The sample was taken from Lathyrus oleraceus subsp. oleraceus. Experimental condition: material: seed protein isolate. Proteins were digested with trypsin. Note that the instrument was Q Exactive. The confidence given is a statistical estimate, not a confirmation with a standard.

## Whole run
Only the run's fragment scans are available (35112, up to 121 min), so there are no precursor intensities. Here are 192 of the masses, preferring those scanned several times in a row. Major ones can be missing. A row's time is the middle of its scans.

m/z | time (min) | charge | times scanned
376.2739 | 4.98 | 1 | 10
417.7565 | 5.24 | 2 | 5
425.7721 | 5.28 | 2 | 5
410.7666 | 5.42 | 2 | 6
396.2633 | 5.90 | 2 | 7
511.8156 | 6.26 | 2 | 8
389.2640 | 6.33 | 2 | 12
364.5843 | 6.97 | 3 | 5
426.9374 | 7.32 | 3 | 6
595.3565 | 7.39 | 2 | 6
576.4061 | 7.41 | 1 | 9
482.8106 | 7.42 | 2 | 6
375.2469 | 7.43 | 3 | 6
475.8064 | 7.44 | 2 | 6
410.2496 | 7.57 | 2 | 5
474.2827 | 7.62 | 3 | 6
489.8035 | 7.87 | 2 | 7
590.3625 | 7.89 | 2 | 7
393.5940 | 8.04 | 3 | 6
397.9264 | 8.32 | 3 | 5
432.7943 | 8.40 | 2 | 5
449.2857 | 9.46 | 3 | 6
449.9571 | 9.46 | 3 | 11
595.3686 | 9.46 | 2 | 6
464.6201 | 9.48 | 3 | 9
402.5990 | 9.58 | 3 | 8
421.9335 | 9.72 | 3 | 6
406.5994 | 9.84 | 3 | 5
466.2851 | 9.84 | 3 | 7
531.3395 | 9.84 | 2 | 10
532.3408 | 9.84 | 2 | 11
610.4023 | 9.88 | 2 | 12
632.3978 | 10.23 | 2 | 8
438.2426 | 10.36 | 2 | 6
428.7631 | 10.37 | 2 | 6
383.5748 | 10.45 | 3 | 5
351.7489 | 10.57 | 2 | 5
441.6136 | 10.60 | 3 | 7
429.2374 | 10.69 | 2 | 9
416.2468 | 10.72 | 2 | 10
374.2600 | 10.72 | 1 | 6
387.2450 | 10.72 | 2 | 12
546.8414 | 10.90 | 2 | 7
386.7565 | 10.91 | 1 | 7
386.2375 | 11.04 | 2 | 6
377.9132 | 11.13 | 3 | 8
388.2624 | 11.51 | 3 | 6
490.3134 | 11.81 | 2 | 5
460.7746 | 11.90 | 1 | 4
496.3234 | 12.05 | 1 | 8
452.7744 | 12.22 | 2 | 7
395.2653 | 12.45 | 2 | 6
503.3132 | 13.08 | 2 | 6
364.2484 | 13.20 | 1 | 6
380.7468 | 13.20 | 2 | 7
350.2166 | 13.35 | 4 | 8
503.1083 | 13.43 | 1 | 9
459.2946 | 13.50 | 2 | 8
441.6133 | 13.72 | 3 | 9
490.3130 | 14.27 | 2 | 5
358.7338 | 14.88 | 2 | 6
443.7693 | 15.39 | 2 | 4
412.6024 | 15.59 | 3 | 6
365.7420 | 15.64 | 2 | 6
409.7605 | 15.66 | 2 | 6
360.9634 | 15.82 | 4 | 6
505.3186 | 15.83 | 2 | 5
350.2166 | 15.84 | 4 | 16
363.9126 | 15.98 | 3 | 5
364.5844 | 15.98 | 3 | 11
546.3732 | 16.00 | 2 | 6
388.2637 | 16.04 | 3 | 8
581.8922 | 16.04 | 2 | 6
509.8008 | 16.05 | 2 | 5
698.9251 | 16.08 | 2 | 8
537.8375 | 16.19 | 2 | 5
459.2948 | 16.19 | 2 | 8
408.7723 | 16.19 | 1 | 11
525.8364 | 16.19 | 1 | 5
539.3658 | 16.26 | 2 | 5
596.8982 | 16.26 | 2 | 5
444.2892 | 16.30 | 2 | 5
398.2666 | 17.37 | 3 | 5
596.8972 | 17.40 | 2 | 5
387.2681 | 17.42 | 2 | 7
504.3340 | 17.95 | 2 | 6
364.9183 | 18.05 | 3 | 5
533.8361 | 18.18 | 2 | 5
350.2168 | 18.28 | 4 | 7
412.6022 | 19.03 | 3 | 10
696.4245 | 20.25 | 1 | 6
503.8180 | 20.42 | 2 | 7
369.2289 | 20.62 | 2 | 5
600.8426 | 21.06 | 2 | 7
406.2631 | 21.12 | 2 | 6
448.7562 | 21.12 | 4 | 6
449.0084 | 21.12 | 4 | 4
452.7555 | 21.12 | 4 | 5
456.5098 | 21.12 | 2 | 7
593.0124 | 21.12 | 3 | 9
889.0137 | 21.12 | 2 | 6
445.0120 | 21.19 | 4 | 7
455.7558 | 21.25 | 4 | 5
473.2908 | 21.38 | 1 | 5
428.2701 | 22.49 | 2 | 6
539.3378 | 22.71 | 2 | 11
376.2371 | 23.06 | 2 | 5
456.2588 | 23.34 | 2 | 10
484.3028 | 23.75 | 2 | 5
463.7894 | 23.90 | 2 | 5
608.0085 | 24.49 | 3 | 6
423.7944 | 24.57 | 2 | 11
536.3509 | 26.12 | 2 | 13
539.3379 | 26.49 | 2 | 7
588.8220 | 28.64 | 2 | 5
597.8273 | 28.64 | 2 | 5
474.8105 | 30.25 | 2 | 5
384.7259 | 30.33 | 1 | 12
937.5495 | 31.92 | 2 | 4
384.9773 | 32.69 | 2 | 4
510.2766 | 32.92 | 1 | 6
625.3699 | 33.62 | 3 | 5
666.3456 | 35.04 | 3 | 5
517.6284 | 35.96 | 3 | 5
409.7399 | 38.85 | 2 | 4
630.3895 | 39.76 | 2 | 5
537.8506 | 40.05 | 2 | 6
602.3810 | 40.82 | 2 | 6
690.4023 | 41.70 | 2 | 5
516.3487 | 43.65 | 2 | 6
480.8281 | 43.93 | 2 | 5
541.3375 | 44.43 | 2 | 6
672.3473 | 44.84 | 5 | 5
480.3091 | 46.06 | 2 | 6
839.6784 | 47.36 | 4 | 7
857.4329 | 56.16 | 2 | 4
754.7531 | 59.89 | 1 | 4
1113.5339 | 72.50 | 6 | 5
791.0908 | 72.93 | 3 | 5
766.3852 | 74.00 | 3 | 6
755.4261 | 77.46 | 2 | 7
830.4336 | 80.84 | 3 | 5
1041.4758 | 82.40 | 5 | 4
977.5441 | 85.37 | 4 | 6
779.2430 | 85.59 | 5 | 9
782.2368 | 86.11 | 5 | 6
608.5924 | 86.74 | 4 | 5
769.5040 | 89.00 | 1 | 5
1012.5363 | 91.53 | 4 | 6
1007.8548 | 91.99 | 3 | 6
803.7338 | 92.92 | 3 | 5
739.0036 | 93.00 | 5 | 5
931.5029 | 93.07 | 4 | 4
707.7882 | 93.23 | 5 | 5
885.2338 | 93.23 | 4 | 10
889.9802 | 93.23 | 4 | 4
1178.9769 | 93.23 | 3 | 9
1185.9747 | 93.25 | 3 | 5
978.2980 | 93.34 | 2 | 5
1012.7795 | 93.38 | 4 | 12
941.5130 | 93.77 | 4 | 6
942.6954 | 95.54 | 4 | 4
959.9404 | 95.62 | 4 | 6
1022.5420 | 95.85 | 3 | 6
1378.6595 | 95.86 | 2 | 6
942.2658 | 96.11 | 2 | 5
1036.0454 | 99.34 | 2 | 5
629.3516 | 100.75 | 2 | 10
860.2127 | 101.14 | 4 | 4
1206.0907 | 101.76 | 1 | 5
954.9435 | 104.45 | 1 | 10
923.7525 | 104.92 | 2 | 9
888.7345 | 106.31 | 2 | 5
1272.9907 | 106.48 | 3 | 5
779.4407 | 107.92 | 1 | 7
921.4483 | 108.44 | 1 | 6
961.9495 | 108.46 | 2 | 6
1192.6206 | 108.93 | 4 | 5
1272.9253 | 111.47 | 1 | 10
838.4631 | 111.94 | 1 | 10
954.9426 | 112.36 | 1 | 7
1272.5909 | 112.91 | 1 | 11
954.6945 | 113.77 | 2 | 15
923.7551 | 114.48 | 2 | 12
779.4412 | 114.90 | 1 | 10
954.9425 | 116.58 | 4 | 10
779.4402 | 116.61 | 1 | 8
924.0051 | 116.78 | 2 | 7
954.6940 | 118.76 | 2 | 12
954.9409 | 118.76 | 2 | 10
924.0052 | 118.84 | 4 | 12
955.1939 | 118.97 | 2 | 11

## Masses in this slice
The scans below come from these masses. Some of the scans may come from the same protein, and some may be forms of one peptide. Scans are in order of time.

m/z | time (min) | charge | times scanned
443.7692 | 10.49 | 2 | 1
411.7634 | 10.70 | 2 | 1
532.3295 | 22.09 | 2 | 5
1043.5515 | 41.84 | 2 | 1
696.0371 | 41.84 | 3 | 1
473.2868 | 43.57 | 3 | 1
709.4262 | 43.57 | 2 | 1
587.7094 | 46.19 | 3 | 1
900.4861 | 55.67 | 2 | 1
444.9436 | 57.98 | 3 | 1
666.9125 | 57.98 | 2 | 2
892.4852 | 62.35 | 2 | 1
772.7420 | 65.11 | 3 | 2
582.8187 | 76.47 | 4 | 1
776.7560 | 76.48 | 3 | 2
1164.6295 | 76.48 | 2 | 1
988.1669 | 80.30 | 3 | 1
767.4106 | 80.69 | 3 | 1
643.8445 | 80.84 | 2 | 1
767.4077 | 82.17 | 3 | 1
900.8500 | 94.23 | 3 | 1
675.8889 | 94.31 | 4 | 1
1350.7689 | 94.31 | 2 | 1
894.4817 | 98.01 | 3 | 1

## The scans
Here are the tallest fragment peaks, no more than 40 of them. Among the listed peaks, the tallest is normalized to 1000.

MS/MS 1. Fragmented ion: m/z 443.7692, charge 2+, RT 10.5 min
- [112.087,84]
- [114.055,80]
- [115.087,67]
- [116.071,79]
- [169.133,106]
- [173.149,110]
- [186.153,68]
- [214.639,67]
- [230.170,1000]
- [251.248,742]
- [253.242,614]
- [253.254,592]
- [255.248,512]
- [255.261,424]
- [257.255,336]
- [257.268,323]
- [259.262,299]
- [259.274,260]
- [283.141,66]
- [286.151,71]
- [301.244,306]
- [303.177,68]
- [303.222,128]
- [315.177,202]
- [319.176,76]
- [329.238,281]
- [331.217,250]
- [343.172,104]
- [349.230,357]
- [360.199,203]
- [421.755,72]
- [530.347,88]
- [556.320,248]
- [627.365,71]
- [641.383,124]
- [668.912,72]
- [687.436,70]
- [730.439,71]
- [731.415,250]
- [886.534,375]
Annotation:
230.170 cleaved tag
886.534 prec
331.217 b1
556.320 y6
360.199 y4
303.222 a1
641.383 b5
343.172 y4-NH3
112.087 immonium R-NH3
286.151 y3-NH3
303.177 y3
Top candidate: (+229.16)-TPVGGAR, 70%

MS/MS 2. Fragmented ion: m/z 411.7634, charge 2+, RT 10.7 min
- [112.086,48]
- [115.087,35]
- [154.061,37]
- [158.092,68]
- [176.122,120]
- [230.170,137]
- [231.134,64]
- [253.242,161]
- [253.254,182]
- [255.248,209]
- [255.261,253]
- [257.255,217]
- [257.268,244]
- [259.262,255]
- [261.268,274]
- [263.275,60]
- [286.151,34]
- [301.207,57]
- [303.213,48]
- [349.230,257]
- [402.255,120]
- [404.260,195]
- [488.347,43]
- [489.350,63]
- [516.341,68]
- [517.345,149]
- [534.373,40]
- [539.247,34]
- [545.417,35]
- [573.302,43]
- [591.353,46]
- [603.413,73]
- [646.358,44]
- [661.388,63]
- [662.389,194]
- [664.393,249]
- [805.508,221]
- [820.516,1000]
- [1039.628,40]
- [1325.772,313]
Annotation: no ion series assigned
Top candidate: unassigned

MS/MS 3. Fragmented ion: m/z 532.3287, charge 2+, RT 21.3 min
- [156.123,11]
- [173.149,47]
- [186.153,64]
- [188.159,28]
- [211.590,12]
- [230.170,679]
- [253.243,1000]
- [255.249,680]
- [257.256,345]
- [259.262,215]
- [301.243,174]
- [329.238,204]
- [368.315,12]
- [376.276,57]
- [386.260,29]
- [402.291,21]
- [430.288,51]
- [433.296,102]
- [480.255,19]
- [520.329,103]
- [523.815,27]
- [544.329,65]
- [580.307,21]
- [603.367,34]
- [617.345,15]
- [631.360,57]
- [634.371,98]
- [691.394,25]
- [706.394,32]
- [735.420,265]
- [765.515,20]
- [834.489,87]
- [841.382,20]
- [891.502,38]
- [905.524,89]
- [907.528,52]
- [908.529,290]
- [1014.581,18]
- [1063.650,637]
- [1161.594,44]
Annotation:
230.170 cleaved tag
1063.650 prec
735.420 y6
329.238 b1
301.243 a1
520.329 y3
433.296 y2
634.371 y5
544.329 b4
631.360 b5
376.276 y1
430.288 b2
603.367 a5
523.815 prec-NH3²⁺
402.291 a2
617.345 y5-NH3
Top candidate: (+229.16)-VTGGSGK(+229.16), 50% / (+229.16)-GVGTSGK(+229.16), 10% / (+229.16)-TVGGSGK(+229.16), 5%

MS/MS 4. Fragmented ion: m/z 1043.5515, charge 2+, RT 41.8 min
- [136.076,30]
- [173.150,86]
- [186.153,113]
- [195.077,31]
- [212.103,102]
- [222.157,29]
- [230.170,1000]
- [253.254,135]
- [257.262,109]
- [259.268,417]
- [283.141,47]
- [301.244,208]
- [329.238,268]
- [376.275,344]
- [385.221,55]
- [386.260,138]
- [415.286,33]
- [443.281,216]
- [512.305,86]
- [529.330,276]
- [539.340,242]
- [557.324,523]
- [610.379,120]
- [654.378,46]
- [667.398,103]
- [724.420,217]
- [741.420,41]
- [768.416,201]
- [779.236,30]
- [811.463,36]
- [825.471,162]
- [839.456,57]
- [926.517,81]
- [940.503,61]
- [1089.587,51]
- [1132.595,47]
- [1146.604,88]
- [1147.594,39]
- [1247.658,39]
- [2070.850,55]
Annotation:
230.170 cleaved tag
557.324 b4
376.275 y1
529.330 a4
329.238 b1
539.340 y2
724.420 y5
443.281 b3
301.244 a1
768.416 b6
825.471 y6
386.260 b2
610.379 y3
667.398 y4
212.103 internal NP
1146.604 y9
926.517 y7
940.503 b8
839.456 b7
1089.587 y8
283.141 internal PNA
654.378 b5
1247.658 y10
811.463 a7
415.286 a3
136.076 immonium Y
Top candidate: (+229.16)-VGGNPNATGYTTGGAYK(+229.16), 99%

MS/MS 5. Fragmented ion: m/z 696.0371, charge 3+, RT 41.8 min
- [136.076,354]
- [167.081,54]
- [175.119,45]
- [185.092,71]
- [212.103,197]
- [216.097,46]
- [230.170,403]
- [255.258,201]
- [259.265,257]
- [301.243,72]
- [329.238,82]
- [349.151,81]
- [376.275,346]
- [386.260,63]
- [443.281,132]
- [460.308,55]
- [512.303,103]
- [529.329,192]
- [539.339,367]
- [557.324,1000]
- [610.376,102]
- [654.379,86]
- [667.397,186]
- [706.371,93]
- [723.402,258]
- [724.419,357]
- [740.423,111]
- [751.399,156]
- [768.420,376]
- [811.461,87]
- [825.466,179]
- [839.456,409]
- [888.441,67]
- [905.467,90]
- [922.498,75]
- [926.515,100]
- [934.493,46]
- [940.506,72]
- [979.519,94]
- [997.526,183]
The same neutral mass as scan 4, in a different charge state and at about the same time. Shared peaks include that scan's b8, y1, y2, y3, y4, y5, y6 and y7.
Annotation:
557.324 b4
839.456 b7
230.170 cleaved tag
768.420 b6
539.339 y2
724.419 y5
136.076 immonium Y
376.275 y1
212.103 internal NP
529.329 a4
667.397 y4
997.526 b9
825.466 y6
751.399 b6-NH3
443.281 b3
740.423 a6
610.376 y3
926.515 y7
979.519 b9-H2O
811.461 a7
654.379 b5
329.238 b1
349.151 internal GGAY
922.498 b8-H2O
940.506 b8
301.243 a1
386.260 b2
216.097 internal TGG
Top candidate: (+229.16)-VGGNPNATGYTTGGAYK(+229.16), 99%

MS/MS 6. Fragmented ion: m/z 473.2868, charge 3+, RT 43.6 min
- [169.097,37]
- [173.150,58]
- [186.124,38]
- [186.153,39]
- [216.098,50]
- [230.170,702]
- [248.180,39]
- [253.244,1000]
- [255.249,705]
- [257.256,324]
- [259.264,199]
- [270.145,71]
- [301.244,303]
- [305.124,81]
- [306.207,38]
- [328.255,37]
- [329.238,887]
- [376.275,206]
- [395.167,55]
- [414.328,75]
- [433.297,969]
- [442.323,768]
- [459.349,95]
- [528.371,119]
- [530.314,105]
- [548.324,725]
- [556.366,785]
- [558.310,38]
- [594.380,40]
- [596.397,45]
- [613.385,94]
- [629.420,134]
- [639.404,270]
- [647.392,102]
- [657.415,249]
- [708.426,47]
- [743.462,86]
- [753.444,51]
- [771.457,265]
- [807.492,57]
Annotation:
433.297 y2
329.238 b1
556.366 b3
442.323 b2
548.324 y3
230.170 cleaved tag
301.244 a1
639.404 b4-H2O
771.457 b5
657.415 b4
376.275 y1
629.420 a4
528.371 a3
530.314 y3-H2O
647.392 y4
743.462 a5
414.328 a2
753.444 b5-H2O
216.098 internal NT
Top candidate: (+229.16)-VLNTNVDGK(+229.16), 99%

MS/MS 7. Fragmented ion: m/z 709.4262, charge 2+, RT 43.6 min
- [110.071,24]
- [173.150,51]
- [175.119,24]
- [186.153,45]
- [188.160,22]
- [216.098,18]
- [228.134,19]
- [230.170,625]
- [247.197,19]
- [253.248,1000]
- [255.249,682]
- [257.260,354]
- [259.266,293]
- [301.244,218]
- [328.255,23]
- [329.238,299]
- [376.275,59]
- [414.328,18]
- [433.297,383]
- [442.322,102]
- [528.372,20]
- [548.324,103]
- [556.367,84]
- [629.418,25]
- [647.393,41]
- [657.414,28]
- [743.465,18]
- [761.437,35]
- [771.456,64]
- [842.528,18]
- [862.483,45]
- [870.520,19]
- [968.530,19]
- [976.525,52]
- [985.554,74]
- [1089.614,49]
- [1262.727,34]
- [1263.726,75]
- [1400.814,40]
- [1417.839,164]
Same neutral mass as scan 6, at another charge and at about the same time. Shared peaks include that scan's b2, b3, b4, b5, y1, y2, y3 and y4.
Annotation:
230.170 cleaved tag
433.297 y2
329.238 b1
301.244 a1
1417.839 prec
548.324 y3
442.322 b2
556.367 b3
985.554 b7
771.456 b5
376.275 y1
976.525 y7
1089.614 y8
862.483 y6
647.393 y4
761.437 y5
657.414 b4
629.418 a4
528.372 a3
968.530 b7-NH3
870.520 b6
414.328 a2
842.528 a6
743.465 a5
Top candidate: (+229.16)-VLNTNVDGK(+229.16), 99%

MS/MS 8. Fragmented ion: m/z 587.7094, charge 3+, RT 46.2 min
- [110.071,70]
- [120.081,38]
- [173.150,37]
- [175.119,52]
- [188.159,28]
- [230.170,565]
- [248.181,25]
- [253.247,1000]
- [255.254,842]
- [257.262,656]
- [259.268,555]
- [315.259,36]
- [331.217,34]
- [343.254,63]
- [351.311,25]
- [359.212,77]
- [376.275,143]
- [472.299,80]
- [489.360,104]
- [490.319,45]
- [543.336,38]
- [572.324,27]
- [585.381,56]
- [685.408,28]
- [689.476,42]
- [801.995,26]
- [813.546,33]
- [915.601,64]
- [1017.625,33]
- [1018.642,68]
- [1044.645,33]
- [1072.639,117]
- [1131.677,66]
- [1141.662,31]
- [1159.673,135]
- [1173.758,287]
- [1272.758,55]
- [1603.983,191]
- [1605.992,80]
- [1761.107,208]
Annotation:
230.170 cleaved tag
1761.107 prec
376.275 y1
1159.673 b6
1072.639 b5
489.360 y2
472.299 b4²⁺
1131.677 a6
343.254 b1
1272.758 b7
689.476 y4
315.259 a1
1044.645 a5
1141.662 b6-H2O
Top candidate: (+229.16)-LK(+229.16)NEESILK(+229.16), 90%

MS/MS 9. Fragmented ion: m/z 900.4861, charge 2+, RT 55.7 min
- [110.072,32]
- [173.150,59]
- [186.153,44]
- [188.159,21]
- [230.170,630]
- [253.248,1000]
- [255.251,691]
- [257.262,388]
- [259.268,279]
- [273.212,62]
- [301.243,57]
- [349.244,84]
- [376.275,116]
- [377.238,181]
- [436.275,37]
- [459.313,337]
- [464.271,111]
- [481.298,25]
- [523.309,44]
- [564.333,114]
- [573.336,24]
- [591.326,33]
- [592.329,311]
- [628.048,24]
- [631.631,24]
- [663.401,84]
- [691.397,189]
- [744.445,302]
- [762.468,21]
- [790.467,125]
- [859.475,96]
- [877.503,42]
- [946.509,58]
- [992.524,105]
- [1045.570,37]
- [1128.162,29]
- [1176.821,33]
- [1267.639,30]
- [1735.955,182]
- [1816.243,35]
Annotation:
230.170 cleaved tag
459.313 y2-CH4SO
592.329 b3
744.445 y5-CH4SO
691.397 b4
377.238 b1
790.467 b5
376.275 y1
564.333 a3
464.271 b2
992.524 b7
859.475 y6-CH4SO
663.401 a4
349.244 a1
946.509 y7-CH4SO
523.309 y2
877.503 b6
1045.570 y8-CH4SO
436.275 a2
762.468 a5
Top candidate: (+229.16)-FSQVVSN(+0.98)GLDM(+15.99)K(+229.16), 90%

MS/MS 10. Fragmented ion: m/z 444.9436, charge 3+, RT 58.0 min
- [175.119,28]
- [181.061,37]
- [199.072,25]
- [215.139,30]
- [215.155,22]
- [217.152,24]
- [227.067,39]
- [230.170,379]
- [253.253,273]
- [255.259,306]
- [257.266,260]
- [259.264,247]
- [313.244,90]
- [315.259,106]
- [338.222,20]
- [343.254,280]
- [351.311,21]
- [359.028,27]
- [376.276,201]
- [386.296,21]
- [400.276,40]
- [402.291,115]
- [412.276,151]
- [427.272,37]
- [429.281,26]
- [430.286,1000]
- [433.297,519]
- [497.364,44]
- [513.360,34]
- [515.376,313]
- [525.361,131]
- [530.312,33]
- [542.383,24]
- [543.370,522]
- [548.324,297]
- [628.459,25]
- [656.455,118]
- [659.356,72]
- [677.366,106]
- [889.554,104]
Annotation:
430.286 b2
543.370 b3
433.297 y2
230.170 cleaved tag
515.376 a3
548.324 y3
343.254 b1
376.276 y1
412.276 b2-H2O
525.361 b3-H2O
656.455 b4
402.291 a2
677.366 y4
315.259 a1
659.356 y4-H2O
530.312 y3-H2O
628.459 a4
217.152 y2²⁺
Top candidate: (+229.16)-LSILEDGK(+229.16), 99%

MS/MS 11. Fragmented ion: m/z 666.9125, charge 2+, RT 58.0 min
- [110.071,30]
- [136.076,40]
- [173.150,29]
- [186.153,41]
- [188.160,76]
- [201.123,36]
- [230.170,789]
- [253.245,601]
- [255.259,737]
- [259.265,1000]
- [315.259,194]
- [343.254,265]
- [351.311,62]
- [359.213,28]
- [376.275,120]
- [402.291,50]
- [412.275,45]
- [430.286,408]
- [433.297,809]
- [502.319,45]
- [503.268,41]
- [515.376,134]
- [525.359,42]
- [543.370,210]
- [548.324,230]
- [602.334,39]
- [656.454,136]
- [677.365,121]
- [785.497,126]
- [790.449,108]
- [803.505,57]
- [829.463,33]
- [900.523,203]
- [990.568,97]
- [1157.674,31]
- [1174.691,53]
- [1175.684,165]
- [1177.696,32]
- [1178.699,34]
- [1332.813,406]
Same neutral mass as scan 10, in a different charge state and at about the same time. Shared peaks include scan 10's b1, b2, b3, b4, y1, y2, y3 and y4.
Annotation:
433.297 y2
230.170 cleaved tag
430.286 b2
1332.813 prec
343.254 b1
548.324 y3
543.370 b3
900.523 b6
315.259 a1
656.454 b4
515.376 a3
785.497 b5
677.365 y4
376.275 y1
790.449 y5
990.568 y7
402.291 a2
412.275 b2-H2O
525.359 b3-H2O
201.123 internal SI
Top candidate: (+229.16)-LSILEDGK(+229.16), 99%

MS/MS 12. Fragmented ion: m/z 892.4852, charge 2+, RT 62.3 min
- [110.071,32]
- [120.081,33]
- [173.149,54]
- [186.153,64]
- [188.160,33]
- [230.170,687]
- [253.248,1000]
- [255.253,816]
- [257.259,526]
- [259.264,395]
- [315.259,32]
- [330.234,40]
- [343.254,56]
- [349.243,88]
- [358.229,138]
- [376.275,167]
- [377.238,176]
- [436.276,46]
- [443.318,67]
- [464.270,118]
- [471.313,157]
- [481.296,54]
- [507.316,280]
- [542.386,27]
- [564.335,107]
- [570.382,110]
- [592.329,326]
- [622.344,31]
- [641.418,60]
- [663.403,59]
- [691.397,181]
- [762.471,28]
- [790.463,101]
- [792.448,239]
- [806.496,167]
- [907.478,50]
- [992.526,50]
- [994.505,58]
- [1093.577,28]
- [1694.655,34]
Compared with scan 9, the neutral mass is about 16.00 Da lighter. Recurring here: scan 9's b1, b2, b3, b4, b5, b7 and y1. Moved by the same mass: scan 9's y2 to 507.316.
Annotation:
230.170 cleaved tag
592.329 b3
507.316 y2
792.448 y5
691.397 b4
377.238 b1
376.275 y1
464.270 b2
564.335 a3
790.463 b5
349.243 a1
663.403 a4
994.505 y7
907.478 y6
992.526 b7
436.276 a2
120.081 immonium F
622.344 y3
1093.577 y8
762.471 a5
Top candidate: (+229.16)-FSQVVSN(+0.98)GLDMK(+229.16), 99%

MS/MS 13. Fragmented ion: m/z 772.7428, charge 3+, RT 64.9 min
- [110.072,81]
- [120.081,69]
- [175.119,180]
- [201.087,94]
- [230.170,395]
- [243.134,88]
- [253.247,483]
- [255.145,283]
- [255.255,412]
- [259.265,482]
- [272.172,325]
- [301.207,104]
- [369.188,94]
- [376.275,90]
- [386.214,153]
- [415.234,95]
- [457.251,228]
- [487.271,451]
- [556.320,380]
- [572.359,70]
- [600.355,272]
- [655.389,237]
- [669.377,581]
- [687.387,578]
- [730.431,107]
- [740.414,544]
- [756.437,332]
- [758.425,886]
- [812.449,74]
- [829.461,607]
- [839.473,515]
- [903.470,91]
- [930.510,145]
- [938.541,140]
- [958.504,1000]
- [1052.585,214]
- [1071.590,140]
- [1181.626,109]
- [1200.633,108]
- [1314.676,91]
Annotation:
958.504 b8
758.425 b6
829.461 b7
669.377 b5-H2O
687.387 b5
740.414 b6-H2O
839.473 y8-CH4SO
487.271 b3
230.170 cleaved tag
556.320 y5
756.437 y7
272.172 y2
255.145 y2-NH3
600.355 b4
655.389 y6
457.251 y4
1052.585 y10-CH4SO
175.119 y1
386.214 y3
930.510 a8
938.541 y9-CH4SO
1071.590 b9
1181.626 y11-CH4SO
1200.633 b10
730.431 a6
301.207 b1
369.188 y3-NH3
201.087 internal AE
903.470 y8
1314.676 b11
243.134 internal EL
572.359 a4
Top candidate: (+229.16)-AGELSAAELENVM(+15.99)TVVANPR, 90% / (+229.16)-AGELSAAELDNLM(+15.99)TVVANPR, 5%

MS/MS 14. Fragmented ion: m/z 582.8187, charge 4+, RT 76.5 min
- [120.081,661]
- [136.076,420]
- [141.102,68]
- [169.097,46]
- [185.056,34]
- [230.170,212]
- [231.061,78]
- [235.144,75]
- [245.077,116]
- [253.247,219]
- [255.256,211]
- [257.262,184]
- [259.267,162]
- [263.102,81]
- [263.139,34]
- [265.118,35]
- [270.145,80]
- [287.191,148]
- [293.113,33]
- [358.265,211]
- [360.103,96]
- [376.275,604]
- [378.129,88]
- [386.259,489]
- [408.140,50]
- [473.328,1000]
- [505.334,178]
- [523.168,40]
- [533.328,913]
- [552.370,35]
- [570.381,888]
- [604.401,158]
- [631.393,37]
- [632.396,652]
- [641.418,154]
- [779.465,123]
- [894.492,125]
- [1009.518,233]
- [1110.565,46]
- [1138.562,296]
Annotation:
473.328 y2
533.328 b3
570.381 y3
120.081 immonium F
632.396 b4
376.275 y1
386.259 b2
136.076 immonium Y
1138.562 b8
1009.518 b7
230.170 cleaved tag
358.265 a2
505.334 a3
604.401 a4
641.418 y4
287.191 b1
894.492 b6
779.465 b5
245.077 internal DE
360.103 internal DDE
378.129 internal FDD
263.102 internal FD
231.061 internal DD
235.144 internal YV-CO
141.102 internal AP-CO
408.140 internal DEY
1110.565 a8
169.097 internal AP
523.168 internal DDEY
265.118 internal EY-CO
552.370 y3-H2O
263.139 internal YV
293.113 internal EY
Top candidate: (+229.16)-GVFVFDDEYVSTVAPPK(+229.16), 99%

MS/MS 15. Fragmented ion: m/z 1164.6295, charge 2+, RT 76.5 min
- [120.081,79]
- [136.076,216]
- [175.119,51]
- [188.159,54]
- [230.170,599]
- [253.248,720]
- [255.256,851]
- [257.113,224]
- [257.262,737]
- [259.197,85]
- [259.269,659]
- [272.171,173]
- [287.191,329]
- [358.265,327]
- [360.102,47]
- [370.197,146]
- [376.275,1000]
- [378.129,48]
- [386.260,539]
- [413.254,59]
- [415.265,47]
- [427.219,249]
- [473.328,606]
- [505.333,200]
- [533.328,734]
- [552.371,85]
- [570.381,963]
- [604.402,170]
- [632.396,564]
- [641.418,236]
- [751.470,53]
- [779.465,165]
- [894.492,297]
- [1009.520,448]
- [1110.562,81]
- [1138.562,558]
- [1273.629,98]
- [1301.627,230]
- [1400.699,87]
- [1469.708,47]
Same neutral mass as scan 14, at another charge and at about the same time. Recurring here: scan 14's b5, b6, b7, b8, y1, y2, y3 and y4.
Annotation:
376.275 y1
570.381 y3
533.328 b3
473.328 y2
230.170 cleaved tag
632.396 b4
1138.562 b8
386.260 b2
1009.520 b7
287.191 b1
358.265 a2
894.492 b6
641.418 y4
1301.627 b9
136.076 immonium Y
505.333 a3
604.402 a4
779.465 b5
1273.629 a9
1400.699 b10
552.371 y3-H2O
259.197 a1
1110.562 a8
120.081 immonium F
751.470 a5
378.129 internal FDD
1469.708 b11-H2O
360.102 internal DDE
Top candidate: (+229.16)-GVFVFDDEYVSTVAPPK(+229.16), 99%

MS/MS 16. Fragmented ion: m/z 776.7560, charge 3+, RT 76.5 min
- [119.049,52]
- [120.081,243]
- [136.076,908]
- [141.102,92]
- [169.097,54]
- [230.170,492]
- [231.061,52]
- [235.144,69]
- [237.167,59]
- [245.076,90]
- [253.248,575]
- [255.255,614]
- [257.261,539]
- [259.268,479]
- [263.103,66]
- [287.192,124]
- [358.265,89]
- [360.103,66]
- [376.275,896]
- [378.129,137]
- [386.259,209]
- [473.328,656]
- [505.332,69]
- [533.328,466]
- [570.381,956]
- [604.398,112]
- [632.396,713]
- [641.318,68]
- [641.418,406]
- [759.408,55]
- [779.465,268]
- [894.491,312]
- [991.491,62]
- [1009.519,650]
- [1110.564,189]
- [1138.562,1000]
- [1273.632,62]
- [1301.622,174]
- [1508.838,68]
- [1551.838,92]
The same neutral mass as scan 14, in a different charge state and at about the same time. Shared peaks include that scan's b5, b6, b7, b8, y1, y2, y3 and y4.
Annotation:
1138.562 b8
570.381 y3
136.076 immonium Y
376.275 y1
632.396 b4
473.328 y2
1009.519 b7
230.170 cleaved tag
533.328 b3
641.418 y4
894.491 b6
779.465 b5
120.081 immonium F
386.259 b2
1110.564 a8
1301.622 b9
378.129 internal FDD
287.192 b1
604.398 a4
141.102 internal AP-CO
245.076 internal DE
358.265 a2
505.332 a3
263.103 internal FD
360.103 internal DDE
1273.632 a9
237.167 y2²⁺
169.097 internal AP
231.061 internal DD
Top candidate: (+229.16)-GVFVFDDEYVSTVAPPK(+229.16), 99%

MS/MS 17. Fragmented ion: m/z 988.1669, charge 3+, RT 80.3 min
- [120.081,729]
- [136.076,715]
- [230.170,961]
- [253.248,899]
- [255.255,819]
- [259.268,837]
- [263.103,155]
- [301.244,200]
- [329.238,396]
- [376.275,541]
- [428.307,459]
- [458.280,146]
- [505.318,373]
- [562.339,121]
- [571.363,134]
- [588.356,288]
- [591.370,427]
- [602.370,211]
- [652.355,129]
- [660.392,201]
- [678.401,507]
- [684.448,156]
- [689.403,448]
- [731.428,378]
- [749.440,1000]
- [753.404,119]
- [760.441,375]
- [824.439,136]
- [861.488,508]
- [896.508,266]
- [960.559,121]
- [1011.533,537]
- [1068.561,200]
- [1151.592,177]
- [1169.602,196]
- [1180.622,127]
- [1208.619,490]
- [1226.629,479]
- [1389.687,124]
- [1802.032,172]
Annotation:
749.440 b5
230.170 cleaved tag
120.081 immonium F
136.076 immonium Y
376.275 y1
1011.533 b7
861.488 y6-CH4SO
678.401 b4
1208.619 b10-H2O
1226.629 b10
428.307 b2
689.403 y4-CH4SO
591.370 b3
329.238 b1
731.428 b5-H2O
760.441 y5-CH4SO
505.318 y2
588.356 y3-CH4SO
896.508 b6
660.392 b4-H2O
301.244 a1
1068.561 b8
1169.602 b9
1151.592 b9-H2O
263.103 internal FD
824.439 y5
652.355 y3
1389.687 b11
960.559 y7-CH4SO
753.404 y4
Top candidate: (+229.16)-VVYSAFDGTGYLFSSDVTATM(+15.99)EK(+229.16), 99%

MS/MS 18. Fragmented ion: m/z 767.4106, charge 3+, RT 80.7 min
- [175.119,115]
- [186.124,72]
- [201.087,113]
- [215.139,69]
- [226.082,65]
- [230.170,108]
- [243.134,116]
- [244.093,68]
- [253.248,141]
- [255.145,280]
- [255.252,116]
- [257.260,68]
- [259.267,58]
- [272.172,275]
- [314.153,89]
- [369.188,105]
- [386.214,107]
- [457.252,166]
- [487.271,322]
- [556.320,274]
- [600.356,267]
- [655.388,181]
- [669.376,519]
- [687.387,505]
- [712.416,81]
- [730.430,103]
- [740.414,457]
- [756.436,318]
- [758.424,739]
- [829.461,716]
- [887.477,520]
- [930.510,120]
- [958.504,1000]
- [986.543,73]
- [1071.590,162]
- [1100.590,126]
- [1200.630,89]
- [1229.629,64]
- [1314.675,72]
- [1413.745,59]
Against scan 13, the neutral mass is about 16.00 Da lighter. Recurring here: that scan's b11, y1, y2, y3, y4, y5, y6 and y7. Moved by the same mass: scan 13's y8 to 887.477.
Annotation:
958.504 b8
758.424 b6
829.461 b7
887.477 y8
669.376 b5-H2O
687.387 b5
740.414 b6-H2O
487.271 b3
756.436 y7
255.145 y2-NH3
272.172 y2
556.320 y5
600.356 b4
655.388 y6
457.252 y4
1071.590 b9
1100.590 y10
930.510 a8
243.134 internal EL
175.119 y1
201.087 internal AE
230.170 cleaved tag
386.214 y3
369.188 y3-NH3
730.430 a6
1200.630 b10
986.543 y9
1314.675 b11
215.139 internal EL-CO
244.093 internal EN
226.082 internal EN-H2O
1229.629 y11
1413.745 b12
Top candidate: (+229.16)-AGELSAAELENVMTVVANPR, 99%

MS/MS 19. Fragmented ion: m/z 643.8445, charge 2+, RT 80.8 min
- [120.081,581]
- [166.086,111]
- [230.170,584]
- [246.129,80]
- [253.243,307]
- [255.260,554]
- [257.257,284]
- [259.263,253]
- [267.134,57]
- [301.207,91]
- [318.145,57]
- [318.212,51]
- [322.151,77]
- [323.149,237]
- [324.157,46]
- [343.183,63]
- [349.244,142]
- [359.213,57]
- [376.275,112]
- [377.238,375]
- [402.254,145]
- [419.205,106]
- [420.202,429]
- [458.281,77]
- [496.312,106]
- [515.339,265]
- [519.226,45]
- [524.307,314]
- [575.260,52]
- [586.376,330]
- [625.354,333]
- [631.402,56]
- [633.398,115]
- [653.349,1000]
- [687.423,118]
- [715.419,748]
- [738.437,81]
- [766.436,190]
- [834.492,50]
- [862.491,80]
Annotation:
715.419 b5
230.170 cleaved tag
120.081 immonium F
586.376 b4
515.339 b3
402.254 b2
687.423 a5
166.086 y1
301.207 b1
862.491 b6
267.134 y2
834.492 a6
Top candidate: (+229.16)-ATLAEFASTF, 99%

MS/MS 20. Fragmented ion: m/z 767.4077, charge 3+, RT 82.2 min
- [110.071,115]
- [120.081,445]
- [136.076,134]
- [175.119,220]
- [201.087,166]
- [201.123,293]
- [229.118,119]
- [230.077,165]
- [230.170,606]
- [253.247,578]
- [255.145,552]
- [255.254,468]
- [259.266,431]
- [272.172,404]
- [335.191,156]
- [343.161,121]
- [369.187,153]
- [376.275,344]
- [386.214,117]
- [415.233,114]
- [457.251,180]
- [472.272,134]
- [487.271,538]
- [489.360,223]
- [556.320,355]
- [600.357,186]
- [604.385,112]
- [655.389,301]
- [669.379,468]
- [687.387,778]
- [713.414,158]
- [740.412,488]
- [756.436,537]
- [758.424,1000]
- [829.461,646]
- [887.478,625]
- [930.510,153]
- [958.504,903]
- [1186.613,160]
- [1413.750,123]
Annotation:
758.424 b6
958.504 b8
687.387 b5
829.461 b7
887.478 y8
230.170 cleaved tag
255.145 y2-NH3
487.271 b3
756.436 y7
740.412 b6-H2O
669.379 b5-H2O
272.172 y2
556.320 y5
655.389 y6
201.123 internal LS
175.119 y1
600.357 b4
457.251 y4
201.087 internal AE
230.077 internal DN
1186.613 b10
369.187 y3-NH3
930.510 a8
1413.750 b12
343.161 internal LDN
229.118 internal LD
386.214 y3
Top candidate: (+229.16)-AGELSAAELDNLMTVVANPR, 95%

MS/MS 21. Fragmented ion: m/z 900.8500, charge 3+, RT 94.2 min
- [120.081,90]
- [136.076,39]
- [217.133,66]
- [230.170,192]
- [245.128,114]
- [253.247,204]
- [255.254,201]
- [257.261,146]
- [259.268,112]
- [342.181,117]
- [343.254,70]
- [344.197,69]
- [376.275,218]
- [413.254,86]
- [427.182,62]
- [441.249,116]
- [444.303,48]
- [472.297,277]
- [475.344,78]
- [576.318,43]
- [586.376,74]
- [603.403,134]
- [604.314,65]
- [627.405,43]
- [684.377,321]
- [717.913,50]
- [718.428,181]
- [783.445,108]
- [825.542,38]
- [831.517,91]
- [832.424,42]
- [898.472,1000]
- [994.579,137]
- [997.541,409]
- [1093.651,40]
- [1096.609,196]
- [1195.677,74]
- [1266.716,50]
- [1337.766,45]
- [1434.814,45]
Annotation:
898.472 b6
997.541 b7
684.377 b4
472.297 b2
376.275 y1
1096.609 b8
230.170 cleaved tag
718.428 y4
994.579 y6
603.403 y3
342.181 internal PPF
441.249 internal PPFV
245.128 internal PF
783.445 b5
831.517 y5
120.081 immonium F
475.344 y2
1195.677 b9
586.376 y3-NH3
343.254 b1
344.197 internal PFV
217.133 internal PF-CO
604.314 internal PPFVY
427.182 internal PDVD
717.913 y10²⁺
1266.716 b10
444.303 a2
1337.766 y9
1434.814 y10
1093.651 y7
136.076 immonium Y
Top candidate: (+229.16)-LEPDVDVVVAPPFVYIDQVK(+229.16), 99%

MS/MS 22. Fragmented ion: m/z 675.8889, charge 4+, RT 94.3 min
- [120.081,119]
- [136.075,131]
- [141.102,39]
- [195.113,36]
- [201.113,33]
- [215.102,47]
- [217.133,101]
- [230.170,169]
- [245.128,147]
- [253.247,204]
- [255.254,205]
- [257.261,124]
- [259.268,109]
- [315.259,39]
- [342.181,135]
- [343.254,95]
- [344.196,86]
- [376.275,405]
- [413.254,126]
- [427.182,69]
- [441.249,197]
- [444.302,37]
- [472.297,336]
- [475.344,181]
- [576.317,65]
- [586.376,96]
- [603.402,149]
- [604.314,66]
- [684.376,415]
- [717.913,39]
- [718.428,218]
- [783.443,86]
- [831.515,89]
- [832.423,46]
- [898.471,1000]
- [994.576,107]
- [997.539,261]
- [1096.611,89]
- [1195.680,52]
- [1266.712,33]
Same neutral mass as scan 21, at another charge and at about the same time. Shared peaks include that scan's b10, y1, y2, y3, y4, y5, y6 and y10²⁺.
Annotation:
898.471 b6
684.376 b4
376.275 y1
472.297 b2
997.539 b7
718.428 y4
441.249 internal PPFV
475.344 y2
230.170 cleaved tag
603.402 y3
245.128 internal PF
342.181 internal PPF
136.075 immonium Y
120.081 immonium F
994.576 y6
217.133 internal PF-CO
586.376 y3-NH3
343.254 b1
831.515 y5
1096.611 b8
783.443 b5
344.196 internal PFV
427.182 internal PDVD
604.314 internal PPFVY
1195.680 b9
215.102 internal DV
717.913 y10²⁺
315.259 a1
444.302 a2
195.113 internal PP
1266.712 b10
Top candidate: (+229.16)-LEPDVDVVVAPPFVYIDQVK(+229.16), 99%

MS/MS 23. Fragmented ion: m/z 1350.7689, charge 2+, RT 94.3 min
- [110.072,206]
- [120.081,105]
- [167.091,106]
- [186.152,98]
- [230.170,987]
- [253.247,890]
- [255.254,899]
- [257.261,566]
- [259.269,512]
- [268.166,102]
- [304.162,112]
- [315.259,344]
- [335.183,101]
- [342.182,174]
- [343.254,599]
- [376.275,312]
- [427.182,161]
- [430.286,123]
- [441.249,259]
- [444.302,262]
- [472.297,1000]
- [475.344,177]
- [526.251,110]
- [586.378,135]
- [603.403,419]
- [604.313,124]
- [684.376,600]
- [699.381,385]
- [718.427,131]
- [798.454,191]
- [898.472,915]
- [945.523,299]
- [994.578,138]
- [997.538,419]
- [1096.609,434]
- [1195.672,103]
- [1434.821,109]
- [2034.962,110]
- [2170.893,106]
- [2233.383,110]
The same neutral mass as scan 22, in a different charge state and at about the same time. Shared peaks include that scan's b7, b8, b9, y1, y2, y3, y4 and y6.
Annotation:
472.297 b2
230.170 cleaved tag
898.472 b6
684.376 b4
343.254 b1
1096.609 b8
603.403 y3
997.538 b7
315.259 a1
376.275 y1
444.302 a2
441.249 internal PPFV
475.344 y2
342.182 internal PPF
427.182 internal PDVD
994.578 y6
586.378 y3-NH3
718.427 y4
604.313 internal PPFVY
526.251 internal PDVDV
1434.821 y10
120.081 immonium F
1195.672 b9
268.166 internal VAP
Top candidate: (+229.16)-LEPDVDVVVAPPFVYIDQVK(+229.16), 99%

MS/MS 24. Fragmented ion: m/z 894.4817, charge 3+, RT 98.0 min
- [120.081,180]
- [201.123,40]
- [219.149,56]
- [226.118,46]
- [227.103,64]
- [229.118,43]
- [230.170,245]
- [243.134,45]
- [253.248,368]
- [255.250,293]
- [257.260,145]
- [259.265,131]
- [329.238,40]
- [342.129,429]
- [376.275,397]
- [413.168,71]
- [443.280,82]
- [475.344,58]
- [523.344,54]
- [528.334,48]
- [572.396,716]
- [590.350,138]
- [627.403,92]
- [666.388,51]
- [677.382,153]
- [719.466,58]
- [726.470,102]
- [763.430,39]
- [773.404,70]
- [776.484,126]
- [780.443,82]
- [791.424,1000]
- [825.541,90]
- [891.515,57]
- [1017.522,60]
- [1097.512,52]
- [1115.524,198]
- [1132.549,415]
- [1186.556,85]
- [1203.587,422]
Annotation:
791.424 b5
572.396 y3
342.129 internal PED
1203.587 b9
1132.549 b8
376.275 y1
230.170 cleaved tag
1115.524 b8-NH3
120.081 immonium F
677.382 b4
590.350 b3
776.484 y5
1186.556 b9-NH3
443.280 b2
413.168 internal PEDA
227.103 internal PE
1017.522 b7
475.344 y2
719.466 y4
891.515 y6
243.134 internal IE
229.118 internal EV
329.238 b1
201.123 internal EV-CO
763.430 a5
Top candidate: (+229.16)-VNFSNPEDAIEVFVDGFPVK(+229.16), 99%

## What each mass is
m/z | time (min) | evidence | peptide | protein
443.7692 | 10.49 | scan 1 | (+229.16)-TPVGGAR (uncertain) | NADH dehydrogenase [ubiquinone] iron-sulfur protein 1, mitochondrial (A0A9D4WSZ6), if the peptide is right
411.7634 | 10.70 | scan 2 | unknown | -
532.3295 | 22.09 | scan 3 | (+229.16)-VTGGSGK(+229.16) (uncertain) | -
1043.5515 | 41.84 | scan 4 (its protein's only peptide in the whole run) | (+229.16)-VGGNPNATGYTTGGAYK(+229.16) | Uncharacterized protein (A0A9D4XUM7) (rests on one peptide)
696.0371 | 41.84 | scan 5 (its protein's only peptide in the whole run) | (+229.16)-VGGNPNATGYTTGGAYK(+229.16) | Uncharacterized protein (A0A9D4XUM7) (rests on one peptide)
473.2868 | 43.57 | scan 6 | (+229.16)-VLNTNVDGK(+229.16) | Ribosomal 40S subunit protein S18A (A0A9D4WC46)
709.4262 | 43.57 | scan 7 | (+229.16)-VLNTNVDGK(+229.16) | Ribosomal 40S subunit protein S18A (A0A9D4WC46)
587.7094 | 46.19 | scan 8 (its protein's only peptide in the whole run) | (+229.16)-LK(+229.16)NEESILK(+229.16) | Glucosidase 2 subunit beta (A0A9D4VNM4) (rests on one peptide)
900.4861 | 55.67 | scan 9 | (+229.16)-FSQVVSN(+0.98)GLDM(+15.99)K(+229.16) | Ribosomal 40S subunit protein S18A (A0A9D4WC46)
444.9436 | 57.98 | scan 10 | (+229.16)-LSILEDGK(+229.16) | ABA-responsive protein ABR17 (Q06931)
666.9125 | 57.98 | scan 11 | (+229.16)-LSILEDGK(+229.16) | ABA-responsive protein ABR17 (Q06931)
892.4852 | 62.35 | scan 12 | (+229.16)-FSQVVSN(+0.98)GLDMK(+229.16) | Ribosomal 40S subunit protein S18A (A0A9D4WC46)
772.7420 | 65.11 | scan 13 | (+229.16)-AGELSAAELENVM(+15.99)TVVANPR | a variant or close relative of Ribosomal 40S subunit protein S18A (A0A9D4WC46)
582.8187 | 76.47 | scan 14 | (+229.16)-GVFVFDDEYVSTVAPPK(+229.16) | ABA-responsive protein ABR17 (Q06931)
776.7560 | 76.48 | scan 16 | (+229.16)-GVFVFDDEYVSTVAPPK(+229.16) | ABA-responsive protein ABR17 (Q06931)
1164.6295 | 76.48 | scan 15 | (+229.16)-GVFVFDDEYVSTVAPPK(+229.16) | ABA-responsive protein ABR17 (Q06931)
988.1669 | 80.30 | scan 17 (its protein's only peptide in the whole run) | (+229.16)-VVYSAFDGTGYLFSSDVTATM(+15.99)EK(+229.16) | UspA domain-containing protein (A0A9D4WD51) (rests on one peptide)
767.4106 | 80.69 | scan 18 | (+229.16)-AGELSAAELENVMTVVANPR | a variant or close relative of Ribosomal 40S subunit protein S18A (A0A9D4WC46)
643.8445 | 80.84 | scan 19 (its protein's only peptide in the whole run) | (+229.16)-ATLAEFASTF | Probable aquaporin TIP-type (A0A9D5GXV7) (rests on one peptide)
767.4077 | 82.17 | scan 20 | (+229.16)-AGELSAAELDNLMTVVANPR | Ribosomal 40S subunit protein S18A (A0A9D4WC46)
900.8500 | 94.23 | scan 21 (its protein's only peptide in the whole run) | (+229.16)-LEPDVDVVVAPPFVYIDQVK(+229.16) | Triosephosphate isomerase, chloroplastic (A0A9D5B0R7) (rests on one peptide)
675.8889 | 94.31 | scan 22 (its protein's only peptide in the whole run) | (+229.16)-LEPDVDVVVAPPFVYIDQVK(+229.16) | Triosephosphate isomerase, chloroplastic (A0A9D5B0R7) (rests on one peptide)
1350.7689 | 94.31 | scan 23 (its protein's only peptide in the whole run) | (+229.16)-LEPDVDVVVAPPFVYIDQVK(+229.16) | Triosephosphate isomerase, chloroplastic (A0A9D5B0R7) (rests on one peptide)
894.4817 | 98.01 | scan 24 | (+229.16)-VNFSNPEDAIEVFVDGFPVK(+229.16) | NADH dehydrogenase [ubiquinone] iron-sulfur protein 1, mitochondrial (A0A9D4WSZ6)

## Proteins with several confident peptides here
- Scans 6, 7, 9, 12, 13, 18 and 20: 4 peptides of Ribosomal 40S subunit protein S18A (KIW84_065144, A0A9D4WC46) or of its close relatives.
- Scans 10, 11, 14, 15 and 16: 2 peptides of ABA-responsive protein ABR17 (Q06931). These scans cover residues 2-18 and 56-63 of its 157 residues.